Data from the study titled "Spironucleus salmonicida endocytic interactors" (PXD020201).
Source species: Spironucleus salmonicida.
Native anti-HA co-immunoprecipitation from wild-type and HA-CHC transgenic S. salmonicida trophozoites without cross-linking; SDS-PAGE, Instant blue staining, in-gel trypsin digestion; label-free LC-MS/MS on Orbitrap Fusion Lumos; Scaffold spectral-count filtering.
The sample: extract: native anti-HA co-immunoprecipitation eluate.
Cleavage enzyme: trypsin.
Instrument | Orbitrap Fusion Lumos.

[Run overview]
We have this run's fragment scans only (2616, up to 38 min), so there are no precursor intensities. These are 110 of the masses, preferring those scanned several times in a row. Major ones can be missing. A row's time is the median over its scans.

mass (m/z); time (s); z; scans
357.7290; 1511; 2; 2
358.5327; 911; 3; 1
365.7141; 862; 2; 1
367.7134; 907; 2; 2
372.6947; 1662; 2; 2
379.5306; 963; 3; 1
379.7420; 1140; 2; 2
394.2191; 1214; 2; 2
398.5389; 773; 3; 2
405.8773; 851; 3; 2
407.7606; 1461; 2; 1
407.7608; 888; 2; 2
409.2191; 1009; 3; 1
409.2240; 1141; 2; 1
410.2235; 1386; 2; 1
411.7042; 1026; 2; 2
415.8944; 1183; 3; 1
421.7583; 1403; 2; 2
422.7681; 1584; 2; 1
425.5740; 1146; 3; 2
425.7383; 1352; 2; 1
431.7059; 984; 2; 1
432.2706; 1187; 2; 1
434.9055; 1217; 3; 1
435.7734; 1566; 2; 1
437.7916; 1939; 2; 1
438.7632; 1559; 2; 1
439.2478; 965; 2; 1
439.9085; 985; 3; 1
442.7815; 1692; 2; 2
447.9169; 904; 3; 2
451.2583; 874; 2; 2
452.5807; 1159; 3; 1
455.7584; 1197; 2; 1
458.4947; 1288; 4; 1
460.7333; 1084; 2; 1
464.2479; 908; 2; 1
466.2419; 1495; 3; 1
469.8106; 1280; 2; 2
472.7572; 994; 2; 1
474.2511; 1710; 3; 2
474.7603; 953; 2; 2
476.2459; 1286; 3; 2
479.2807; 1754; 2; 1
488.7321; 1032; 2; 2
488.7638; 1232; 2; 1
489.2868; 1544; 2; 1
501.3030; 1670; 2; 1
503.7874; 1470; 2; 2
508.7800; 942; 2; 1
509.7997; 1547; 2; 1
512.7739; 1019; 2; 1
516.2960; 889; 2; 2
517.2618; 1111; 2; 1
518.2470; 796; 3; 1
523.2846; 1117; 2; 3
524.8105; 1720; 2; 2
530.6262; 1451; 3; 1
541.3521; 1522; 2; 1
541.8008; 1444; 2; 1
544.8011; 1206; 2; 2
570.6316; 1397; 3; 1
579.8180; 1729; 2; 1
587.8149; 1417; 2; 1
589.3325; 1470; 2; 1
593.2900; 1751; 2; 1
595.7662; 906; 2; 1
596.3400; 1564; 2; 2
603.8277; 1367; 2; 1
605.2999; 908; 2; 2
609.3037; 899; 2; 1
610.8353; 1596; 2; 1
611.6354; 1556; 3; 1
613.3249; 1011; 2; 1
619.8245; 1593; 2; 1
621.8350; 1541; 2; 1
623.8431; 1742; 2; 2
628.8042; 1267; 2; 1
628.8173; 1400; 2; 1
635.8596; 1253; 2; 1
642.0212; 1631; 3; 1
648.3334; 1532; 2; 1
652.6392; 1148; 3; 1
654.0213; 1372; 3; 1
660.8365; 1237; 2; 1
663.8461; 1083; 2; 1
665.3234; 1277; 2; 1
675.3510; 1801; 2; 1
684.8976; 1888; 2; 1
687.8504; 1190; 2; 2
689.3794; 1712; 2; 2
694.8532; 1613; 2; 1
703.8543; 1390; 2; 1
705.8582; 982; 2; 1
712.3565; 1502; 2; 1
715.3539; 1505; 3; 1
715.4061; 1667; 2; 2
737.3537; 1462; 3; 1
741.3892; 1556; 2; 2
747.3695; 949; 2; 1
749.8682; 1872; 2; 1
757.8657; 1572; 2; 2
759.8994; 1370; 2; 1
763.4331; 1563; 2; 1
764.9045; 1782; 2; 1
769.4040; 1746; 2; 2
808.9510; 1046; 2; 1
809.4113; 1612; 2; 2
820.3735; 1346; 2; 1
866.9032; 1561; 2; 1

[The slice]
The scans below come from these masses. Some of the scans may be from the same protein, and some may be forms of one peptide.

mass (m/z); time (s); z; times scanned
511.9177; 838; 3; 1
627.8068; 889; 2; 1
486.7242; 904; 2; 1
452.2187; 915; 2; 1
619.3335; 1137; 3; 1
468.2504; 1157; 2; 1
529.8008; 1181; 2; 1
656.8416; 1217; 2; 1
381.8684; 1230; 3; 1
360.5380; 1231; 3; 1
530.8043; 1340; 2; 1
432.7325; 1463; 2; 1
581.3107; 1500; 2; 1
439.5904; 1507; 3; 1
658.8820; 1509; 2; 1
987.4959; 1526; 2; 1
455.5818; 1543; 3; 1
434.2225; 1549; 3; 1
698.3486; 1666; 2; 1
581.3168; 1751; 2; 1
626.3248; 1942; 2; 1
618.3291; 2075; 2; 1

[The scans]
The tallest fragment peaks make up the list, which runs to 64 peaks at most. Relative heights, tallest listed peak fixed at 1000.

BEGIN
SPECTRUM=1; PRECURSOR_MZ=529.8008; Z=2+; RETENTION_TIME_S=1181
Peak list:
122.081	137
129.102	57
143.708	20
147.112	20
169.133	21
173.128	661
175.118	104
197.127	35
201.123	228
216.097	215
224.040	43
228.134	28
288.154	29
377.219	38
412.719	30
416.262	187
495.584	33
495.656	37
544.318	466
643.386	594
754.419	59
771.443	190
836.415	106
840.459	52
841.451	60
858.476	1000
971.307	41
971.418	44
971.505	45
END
Marked peaks: y1 (175.12), y3 (416.26), y4 (544.32), y5 (643.39), y6 (771.44), y7 (858.48), b2 (201.12), b3 (288.15), y6-NH3 (754.42), y7-H2O (840.46), y7-NH3 (841.45), a2 (173.13), int(SQ) (216.10), int(QV) (228.13)
Proposed sequence: SLSQVQQLR (confidence 99%)
Protein: Uncharacterized protein (SS50377_12449, V6M2I3)

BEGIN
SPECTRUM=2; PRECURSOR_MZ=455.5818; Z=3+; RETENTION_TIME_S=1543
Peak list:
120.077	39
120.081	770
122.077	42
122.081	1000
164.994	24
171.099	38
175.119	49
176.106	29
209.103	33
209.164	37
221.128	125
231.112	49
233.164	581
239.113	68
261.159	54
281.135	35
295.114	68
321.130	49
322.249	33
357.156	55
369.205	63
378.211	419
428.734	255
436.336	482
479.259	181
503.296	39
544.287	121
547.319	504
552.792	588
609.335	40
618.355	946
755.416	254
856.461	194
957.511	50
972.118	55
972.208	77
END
Marked peaks: y1 (175.12), y5 (547.32), y6 (618.36), y7 (755.42), y7 2+ (378.21), y8 (856.46), y8 2+ (428.73), y9 (957.51), y9 2+ (479.26), y10 2+ (552.79), y11 2+ (609.34), b2 (261.16), y7-H2O 2+ (369.21), a2 (233.16), int(HA) (209.10), int(TH) (239.11), imm. F (120.08)
Proposed sequence: FIFTTHATTLGR (confidence 99%)
Protein: Glycogen [starch] synthase (SS50377_16125, V6LTE3)

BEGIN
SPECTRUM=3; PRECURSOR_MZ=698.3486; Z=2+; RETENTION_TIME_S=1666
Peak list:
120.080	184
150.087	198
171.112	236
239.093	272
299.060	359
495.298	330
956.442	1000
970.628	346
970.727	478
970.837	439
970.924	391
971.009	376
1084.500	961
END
Marked peaks: y8 (956.44), y9 (1084.50), a2 (171.11), imm. F (120.08)
Proposed sequence: TPIQDSFSFTPR (confidence 60%)
Protein: Uncharacterized protein (SS50377_12449, V6M2I3), if the peptide is right

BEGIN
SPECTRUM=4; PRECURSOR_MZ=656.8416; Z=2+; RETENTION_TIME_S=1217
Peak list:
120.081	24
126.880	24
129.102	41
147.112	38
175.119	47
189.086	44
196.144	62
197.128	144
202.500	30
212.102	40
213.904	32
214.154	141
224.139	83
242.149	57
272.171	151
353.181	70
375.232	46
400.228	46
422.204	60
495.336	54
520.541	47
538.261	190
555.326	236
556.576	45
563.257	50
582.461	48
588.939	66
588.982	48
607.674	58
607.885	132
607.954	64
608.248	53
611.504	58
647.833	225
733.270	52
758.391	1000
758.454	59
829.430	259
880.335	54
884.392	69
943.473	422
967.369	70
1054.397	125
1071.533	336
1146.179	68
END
Marked peaks: y1 (175.12), y2 (272.17), y3 (400.23), y6 (758.39), y7 (829.43), y8 (943.47), y9 (1071.53), b2 (242.15), b2-H2O (224.14), b3-NH3 (353.18), b5-NH3 (538.26), a2 (214.15), parent-H2O 2+ (647.83), int(PN) (212.10), imm. F (120.08)
Proposed sequence: QLQNAPNFQPR (confidence 99%)
Protein: Uncharacterized protein (SS50377_12449, V6M2I3)

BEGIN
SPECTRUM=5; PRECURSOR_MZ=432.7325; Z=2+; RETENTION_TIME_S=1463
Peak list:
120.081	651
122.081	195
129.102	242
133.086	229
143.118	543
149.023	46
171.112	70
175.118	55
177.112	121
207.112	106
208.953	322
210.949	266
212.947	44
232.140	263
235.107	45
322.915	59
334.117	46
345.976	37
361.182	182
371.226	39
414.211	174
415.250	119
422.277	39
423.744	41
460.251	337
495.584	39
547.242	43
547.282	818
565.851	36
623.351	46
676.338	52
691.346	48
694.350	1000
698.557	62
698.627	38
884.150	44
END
Marked peaks: y1 (175.12), y2 (232.14), y3 (361.18), y4 (460.25), y5 (547.28), y6 (694.35), b2 (171.11), y6-H2O (676.34), a2 (143.12), int(FS-CO) (207.11), int(FS) (235.11), imm. F (120.08)
Proposed sequence: GIFSVEGR (confidence 99%)
Protein: Uncharacterized protein (SS50377_15104, V6LW95)

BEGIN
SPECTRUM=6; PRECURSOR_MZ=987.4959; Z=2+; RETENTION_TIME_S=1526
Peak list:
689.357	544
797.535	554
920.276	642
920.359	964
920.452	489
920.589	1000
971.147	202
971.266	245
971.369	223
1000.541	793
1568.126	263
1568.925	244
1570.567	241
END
Marked peaks: y6 (689.36), y9 (1000.54)
Proposed sequence: QSQNSTSIQPLTPSFNPK (confidence 60%)
Protein: Uncharacterized protein (SS50377_12449, V6M2I3), if the peptide is right

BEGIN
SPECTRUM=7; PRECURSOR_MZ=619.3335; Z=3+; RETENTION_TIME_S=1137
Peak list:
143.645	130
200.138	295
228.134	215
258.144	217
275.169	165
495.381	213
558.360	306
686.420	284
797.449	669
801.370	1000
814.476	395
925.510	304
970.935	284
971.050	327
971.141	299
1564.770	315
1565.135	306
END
Marked peaks: y2 (275.17), y5 (558.36), y6 (686.42), y7 (814.48), b2 (228.13), b7 (801.37), y2-NH3 (258.14), y7-NH3 (797.45), y8-NH3 (925.51), a2 (200.14)
Proposed sequence: NLDKSENIQQQGIIQK (confidence 90%)
Protein: Uncharacterized protein (SS50377_20187, A0A9P8LYS3)

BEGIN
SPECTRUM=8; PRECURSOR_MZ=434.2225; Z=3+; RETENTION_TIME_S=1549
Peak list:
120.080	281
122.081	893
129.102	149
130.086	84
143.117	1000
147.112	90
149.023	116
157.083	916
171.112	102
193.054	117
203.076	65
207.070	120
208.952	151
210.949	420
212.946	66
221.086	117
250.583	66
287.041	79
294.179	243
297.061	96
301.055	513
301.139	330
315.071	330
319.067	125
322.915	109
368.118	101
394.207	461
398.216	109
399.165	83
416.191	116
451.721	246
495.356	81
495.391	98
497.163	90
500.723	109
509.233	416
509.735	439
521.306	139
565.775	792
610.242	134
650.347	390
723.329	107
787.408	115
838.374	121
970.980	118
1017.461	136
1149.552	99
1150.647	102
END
Marked peaks: y1 (147.11), y2 (294.18), y4 (521.31), y5 (650.35), y6 (787.41), y6 2+ (394.21), y7 2+ (451.72), y8 (1017.46), y8 2+ (509.23), y9 2+ (565.78), b2 (171.11), y1-H2O (129.10), y1-NH3 (130.09), y8-NH3 2+ (500.72), a2 (143.12), int(DDH) (368.12), int(DDHE) (497.16), imm. F (120.08), y8 2+ M+1 (509.74)
Proposed sequence: GLIDDHELNFK (confidence 99%)
Protein: Glycogen [starch] synthase (SS50377_16125, V6LTE3)

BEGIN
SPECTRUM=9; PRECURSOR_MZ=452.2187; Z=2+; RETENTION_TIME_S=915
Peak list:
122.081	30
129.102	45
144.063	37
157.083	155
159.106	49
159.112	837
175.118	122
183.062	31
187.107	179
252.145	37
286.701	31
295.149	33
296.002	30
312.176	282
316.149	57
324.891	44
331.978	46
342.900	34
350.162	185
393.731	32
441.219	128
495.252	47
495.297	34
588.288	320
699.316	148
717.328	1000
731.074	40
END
Marked peaks: y1 (175.12), y2 (312.18), y3 (441.22), y4 (588.29), y5 (717.33), b2 (187.11), b3 (316.15), y2-NH3 (295.15), y5-H2O (699.32), y5-H2O 2+ (350.16), a2 (159.11)
Proposed sequence: SVEFEHR (confidence 99%)
Protein: Glycogen [starch] synthase (SS50377_16125, V6LTE3)

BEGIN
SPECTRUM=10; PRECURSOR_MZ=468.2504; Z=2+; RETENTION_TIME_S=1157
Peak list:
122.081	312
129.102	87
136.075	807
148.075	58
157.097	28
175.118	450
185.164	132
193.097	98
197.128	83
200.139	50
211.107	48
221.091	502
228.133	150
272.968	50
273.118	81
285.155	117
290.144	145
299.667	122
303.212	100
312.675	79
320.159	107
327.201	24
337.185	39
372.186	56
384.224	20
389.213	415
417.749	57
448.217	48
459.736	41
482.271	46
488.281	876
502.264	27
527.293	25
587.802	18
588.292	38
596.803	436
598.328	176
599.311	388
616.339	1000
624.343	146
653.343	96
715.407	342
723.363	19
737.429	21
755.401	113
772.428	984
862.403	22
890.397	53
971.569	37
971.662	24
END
Marked peaks: y1 (175.12), y2 (290.14), y3 (389.21), y4 (488.28), y5 (616.34), y6 (715.41), y7 (772.43), b2 (221.09), b3 (320.16), b4 (448.22), y2-NH3 (273.12), y3-NH3 (372.19), y5-H2O (598.33), y5-NH3 (599.31), y5-H2O 2+ (299.67), y7-NH3 (755.40), a2 (193.10), parent-NH3 2+ (459.74), int(GV-CO) (129.10), int(GV) (157.10), int(VQ-CO) (200.14), int(VQ) (228.13), int(GVQ) (285.16), int(VQV) (327.20), int(GVQV) (384.22), imm. Y (136.08)
Proposed sequence: YGVQVVDR (confidence 99%)
Protein: Glycogen [starch] synthase (SS50377_16125, V6LTE3)

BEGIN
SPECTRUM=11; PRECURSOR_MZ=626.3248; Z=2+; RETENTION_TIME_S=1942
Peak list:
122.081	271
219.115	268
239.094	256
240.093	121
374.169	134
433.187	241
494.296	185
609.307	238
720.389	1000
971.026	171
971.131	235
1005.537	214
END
Marked peaks: y4 (494.30), y6 (720.39), y8 (1005.54), b3 (433.19), a2 (219.12), int(PEF) (374.17)
Proposed sequence: M(ox)VWVPEFLSK (confidence 90%)
Protein: Glycogen [starch] synthase (SS50377_16125, V6LTE3)

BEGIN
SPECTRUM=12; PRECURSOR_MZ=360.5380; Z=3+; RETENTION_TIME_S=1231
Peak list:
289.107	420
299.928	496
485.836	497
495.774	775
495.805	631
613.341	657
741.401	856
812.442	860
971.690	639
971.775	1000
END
Marked peaks: y4 (613.34), y5 (741.40), y6 (812.44)
Proposed sequence: LGPAQKYFR (confidence 90%)
Protein: Glycogen [starch] synthase (SS50377_16125, V6LTE3)

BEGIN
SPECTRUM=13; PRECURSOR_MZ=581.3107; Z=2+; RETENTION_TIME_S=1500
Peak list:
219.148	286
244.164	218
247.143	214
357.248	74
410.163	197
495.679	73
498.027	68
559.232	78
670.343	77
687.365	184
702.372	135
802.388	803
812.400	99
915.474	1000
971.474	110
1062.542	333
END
Marked peaks: y2 (244.16), y3 (357.25), y6 (687.37), y7 (802.39), y8 (915.47), y9 (1062.54), b2 (247.14), y6-NH3 (670.34), a2 (219.15)
Proposed sequence: VFIDQSDLPK (confidence 99%)
Protein: Uncharacterized protein (SS50377_15104, V6LW95)

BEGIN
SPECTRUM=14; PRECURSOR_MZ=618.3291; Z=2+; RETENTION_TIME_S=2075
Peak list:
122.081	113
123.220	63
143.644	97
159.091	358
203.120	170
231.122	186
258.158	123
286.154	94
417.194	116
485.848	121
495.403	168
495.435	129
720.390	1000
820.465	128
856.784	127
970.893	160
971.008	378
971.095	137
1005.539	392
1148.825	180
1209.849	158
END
Compared with scan 11, the neutral mass is about 15.99 Da lighter. The peaks in common include that scan's y6 and y8. Shifted by that mass: that scan's b3 to 417.19.
Marked peaks: y6 (720.39), y8 (1005.54), b3 (417.19), a2 (203.12), int(VW-CO) (258.16), int(VW) (286.15), imm. W (159.09)
Proposed sequence: MVWVPEFLSK (confidence 90%)
Protein: Glycogen [starch] synthase (SS50377_16125, V6LTE3)

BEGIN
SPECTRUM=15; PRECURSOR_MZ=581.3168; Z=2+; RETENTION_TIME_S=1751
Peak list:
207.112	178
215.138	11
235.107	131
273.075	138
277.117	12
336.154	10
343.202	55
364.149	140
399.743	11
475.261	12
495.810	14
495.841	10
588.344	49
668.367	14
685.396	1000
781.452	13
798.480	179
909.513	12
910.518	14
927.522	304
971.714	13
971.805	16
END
Marked peaks: y4 (475.26), y5 (588.34), y6 (685.40), y6 2+ (343.20), y7 (798.48), y7 2+ (399.74), y8 (927.52), b2 (235.11), b3 (364.15), y6-NH3 (668.37), y7-NH3 (781.45), y8-H2O (909.51), a2 (207.11), a3 (336.15), int(FE) (277.12), y8-H2O M+1 (910.52)
Proposed sequence: SFELPLNSVR (confidence 99%)
Protein: Glycogen [starch] synthase (SS50377_16125, V6LTE3)

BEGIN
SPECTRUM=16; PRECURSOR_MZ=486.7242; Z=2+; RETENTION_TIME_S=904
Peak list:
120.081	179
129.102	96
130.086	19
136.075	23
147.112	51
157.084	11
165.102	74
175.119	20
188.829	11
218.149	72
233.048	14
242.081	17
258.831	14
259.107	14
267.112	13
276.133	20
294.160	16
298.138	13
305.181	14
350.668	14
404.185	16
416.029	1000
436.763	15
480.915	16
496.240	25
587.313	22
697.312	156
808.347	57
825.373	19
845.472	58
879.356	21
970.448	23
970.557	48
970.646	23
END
Marked peaks: y1 (147.11), y2 (218.15), y4 (496.24), y6 (697.31), y7 (825.37), b2 (276.13), y1-H2O (129.10), y1-NH3 (130.09), y7-NH3 (808.35), y7-H2O 2+ (404.19), b2-NH3 (259.11), imm. F (120.08), imm. Y (136.08)
Proposed sequence: FQSNYDAK (confidence 99%)
Protein: Uncharacterized protein (SS50377_13322, V6LPB4)

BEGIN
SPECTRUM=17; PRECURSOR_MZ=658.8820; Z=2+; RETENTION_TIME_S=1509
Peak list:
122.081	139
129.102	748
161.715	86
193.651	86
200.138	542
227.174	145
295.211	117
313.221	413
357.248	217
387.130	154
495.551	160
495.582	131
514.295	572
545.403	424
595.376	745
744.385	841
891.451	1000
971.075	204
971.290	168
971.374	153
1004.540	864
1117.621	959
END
Marked peaks: y4 (514.30), y6 (744.39), y7 (891.45), y8 (1004.54), y9 (1117.62), b2 (200.14), b3 (313.22), b3-H2O (295.21), int(IL) (227.17)
Proposed sequence: AKILFTEPIER (confidence 99%)
Protein: Uncharacterized protein (SS50377_15104, V6LW95)

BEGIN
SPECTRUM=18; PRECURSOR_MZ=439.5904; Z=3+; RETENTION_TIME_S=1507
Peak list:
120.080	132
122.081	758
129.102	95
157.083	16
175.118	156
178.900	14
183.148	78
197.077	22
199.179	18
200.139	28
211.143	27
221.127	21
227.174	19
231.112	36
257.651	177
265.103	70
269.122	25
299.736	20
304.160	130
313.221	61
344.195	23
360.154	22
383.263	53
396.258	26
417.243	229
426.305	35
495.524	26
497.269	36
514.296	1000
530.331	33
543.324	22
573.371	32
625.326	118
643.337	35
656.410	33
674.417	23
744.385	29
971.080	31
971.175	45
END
The same neutral mass as scan 17, in a different charge state and at about the same time. Recurring here: scan 17's b2, b3, y4 and y6.
Marked peaks: y1 (175.12), y2 (304.16), y3 (417.24), y4 (514.30), y4 2+ (257.65), y5 (643.34), y6 (744.39), b2 (200.14), b3 (313.22), b4 (426.31), b5 (573.37), b6 (674.42), y4-NH3 (497.27), y5-H2O (625.33), b6-H2O (656.41), int(PI-CO) (183.15), int(IL-CO) (199.18), int(PI) (211.14), int(IL) (227.17), imm. F (120.08)
Proposed sequence: AKILFTEPIER (confidence 99%)
Protein: Uncharacterized protein (SS50377_15104, V6LW95)

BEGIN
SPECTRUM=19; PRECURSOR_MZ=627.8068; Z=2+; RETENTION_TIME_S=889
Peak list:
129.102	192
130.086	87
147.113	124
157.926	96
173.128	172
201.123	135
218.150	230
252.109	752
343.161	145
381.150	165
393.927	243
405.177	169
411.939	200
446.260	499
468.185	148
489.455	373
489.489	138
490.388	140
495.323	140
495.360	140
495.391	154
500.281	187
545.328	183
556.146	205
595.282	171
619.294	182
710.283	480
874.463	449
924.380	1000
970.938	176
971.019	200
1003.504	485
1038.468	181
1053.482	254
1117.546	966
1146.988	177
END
Marked peaks: y1 (147.11), y2 (218.15), y4 (446.26), y5 (545.33), y8 (874.46), y9 (1003.50), y10 (1117.55), b2 (252.11), b3 (381.15), b4 (468.19), b6 (710.28), b7 2+ (405.18), b8 (924.38), y1-H2O (129.10), y1-NH3 (130.09), y2-NH3 (201.12), parent-NH3 2+ (619.29), int(QVD) (343.16)
Proposed sequence: HNESNQVDLAK (confidence 99%)
Protein: Uncharacterized protein (SS50377_16636, V6LS36)

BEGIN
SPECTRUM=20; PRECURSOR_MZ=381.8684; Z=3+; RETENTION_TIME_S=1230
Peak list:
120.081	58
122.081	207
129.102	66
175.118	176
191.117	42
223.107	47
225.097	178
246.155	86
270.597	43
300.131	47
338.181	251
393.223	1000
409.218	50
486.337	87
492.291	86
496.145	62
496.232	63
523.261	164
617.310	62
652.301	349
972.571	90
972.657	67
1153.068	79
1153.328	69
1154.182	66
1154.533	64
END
Marked peaks: y1 (175.12), y2 (246.16), y3 (393.22), y4 (492.29), b2 (225.10), b3 (338.18), b4 (409.22), b5 (523.26), b6 (652.30), imm. F (120.08)
Proposed sequence: SHLANEVFAR (confidence 99%)
Protein: Uncharacterized protein (SS50377_16636, V6LS36)

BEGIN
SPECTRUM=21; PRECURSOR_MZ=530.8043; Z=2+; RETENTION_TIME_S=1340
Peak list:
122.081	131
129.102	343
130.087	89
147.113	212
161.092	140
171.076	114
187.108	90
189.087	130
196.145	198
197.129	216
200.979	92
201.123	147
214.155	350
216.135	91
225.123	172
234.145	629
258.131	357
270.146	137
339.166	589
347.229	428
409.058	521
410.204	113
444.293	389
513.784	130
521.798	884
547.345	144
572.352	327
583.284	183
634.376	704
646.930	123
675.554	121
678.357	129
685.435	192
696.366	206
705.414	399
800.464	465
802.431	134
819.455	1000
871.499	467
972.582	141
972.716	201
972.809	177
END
Marked peaks: y1 (147.11), y2 (234.15), y3 (347.23), y5 (547.35), y6 (634.38), y7 (705.41), y8 (819.46), y1-H2O (129.10), y1-NH3 (130.09), y2-H2O (216.14), y8-NH3 (802.43), b2-NH3 (225.12), b3-NH3 (339.17), b4-NH3 (410.20), b6-H2O (583.28), b7-H2O (696.37), a2 (214.16), parent-H2O 2+ (521.80), int(SI) (201.12)
Proposed sequence: QLNASSIISK (confidence 99%)
Protein: Uncharacterized protein (SS50377_15104, V6LW95)

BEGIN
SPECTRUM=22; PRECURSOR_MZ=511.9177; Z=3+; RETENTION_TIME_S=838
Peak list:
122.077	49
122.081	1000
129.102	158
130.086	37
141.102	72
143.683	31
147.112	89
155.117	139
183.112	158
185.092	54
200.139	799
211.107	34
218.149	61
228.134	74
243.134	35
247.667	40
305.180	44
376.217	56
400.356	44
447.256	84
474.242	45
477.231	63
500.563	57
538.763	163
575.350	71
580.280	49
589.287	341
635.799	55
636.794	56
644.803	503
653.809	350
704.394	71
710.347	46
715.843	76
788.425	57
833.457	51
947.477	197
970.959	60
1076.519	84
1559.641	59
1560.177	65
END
Marked peaks: y1 (147.11), y2 (218.15), y3 (305.18), y4 (376.22), y5 (447.26), y6 (575.35), y7 (704.39), y9 (947.48), y9 2+ (474.24), y10 (1076.52), y10 2+ (538.76), y11 2+ (589.29), y12 2+ (653.81), y13 2+ (710.35), b2 (228.13), y1-H2O (129.10), y1-NH3 (130.09), y11-H2O 2+ (580.28), y12-H2O 2+ (644.80), b2-NH3 (211.11), a2 (200.14), int(IE) (243.13)
Proposed sequence: NIETEDQEKAASAK (confidence 99%)
Protein: Uncharacterized protein (SS50377_16636, V6LS36)

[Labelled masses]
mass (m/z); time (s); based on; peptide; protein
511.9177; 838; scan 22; NIETEDQEKAASAK; Uncharacterized protein (V6LS36)
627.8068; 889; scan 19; HNESNQVDLAK; Uncharacterized protein (V6LS36)
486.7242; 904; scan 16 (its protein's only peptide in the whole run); FQSNYDAK; Uncharacterized protein (V6LPB4) (rests on one peptide)
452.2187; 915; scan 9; SVEFEHR; Glycogen [starch] synthase (V6LTE3)
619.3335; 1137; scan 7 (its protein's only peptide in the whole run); NLDKSENIQQQGIIQK; Uncharacterized protein (A0A9P8LYS3) (rests on one peptide)
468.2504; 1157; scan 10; YGVQVVDR; Glycogen [starch] synthase (V6LTE3)
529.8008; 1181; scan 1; SLSQVQQLR; Uncharacterized protein (V6M2I3)
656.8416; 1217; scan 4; QLQNAPNFQPR; Uncharacterized protein (V6M2I3)
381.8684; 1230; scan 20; SHLANEVFAR; Uncharacterized protein (V6LS36)
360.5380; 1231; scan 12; LGPAQKYFR; Glycogen [starch] synthase (V6LTE3)
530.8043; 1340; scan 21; QLNASSIISK; Uncharacterized protein (V6LW95)
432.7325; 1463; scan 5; GIFSVEGR; Uncharacterized protein (V6LW95)
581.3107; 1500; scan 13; VFIDQSDLPK; Uncharacterized protein (V6LW95)
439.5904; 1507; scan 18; AKILFTEPIER; Uncharacterized protein (V6LW95)
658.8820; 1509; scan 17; AKILFTEPIER; Uncharacterized protein (V6LW95)
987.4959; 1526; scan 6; QSQNSTSIQPLTPSFNPK (uncertain); Uncharacterized protein (V6M2I3), if the peptide is right
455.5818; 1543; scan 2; FIFTTHATTLGR; Glycogen [starch] synthase (V6LTE3)
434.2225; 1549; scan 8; GLIDDHELNFK; Glycogen [starch] synthase (V6LTE3)
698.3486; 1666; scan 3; TPIQDSFSFTPR (uncertain); Uncharacterized protein (V6M2I3), if the peptide is right
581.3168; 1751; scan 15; SFELPLNSVR; Glycogen [starch] synthase (V6LTE3)
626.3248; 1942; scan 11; M(ox)VWVPEFLSK; Glycogen [starch] synthase (V6LTE3)
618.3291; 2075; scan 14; MVWVPEFLSK; Glycogen [starch] synthase (V6LTE3)

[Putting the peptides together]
- Scans 1 and 4: 2 peptides of Uncharacterized protein (SS50377_12449, V6M2I3). These scans cover residues 266-274 and 494-504 of its 607 residues. Scans 3 and 6 may belong here too.
- Scans 2, 8, 9, 10, 11, 12, 14 and 15: 7 peptides of Glycogen [starch] synthase (SS50377_16125, V6LTE3). These scans cover residues 75-84, 179-187, 199-210, 239-245, 291-301, 490-499 and 574-581 of its 639 residues.
- Scans 5, 13, 17, 18 and 21: 4 peptides of Uncharacterized protein (SS50377_15104, V6LW95). These scans cover residues 133-140, 234-243, 314-324 and 437-446 of its 569 residues.
- Scans 19, 20 and 22: 3 peptides of Uncharacterized protein (SS50377_16636, V6LS36). These scans cover residues 62-72, 548-557 and 568-581 of its 672 residues.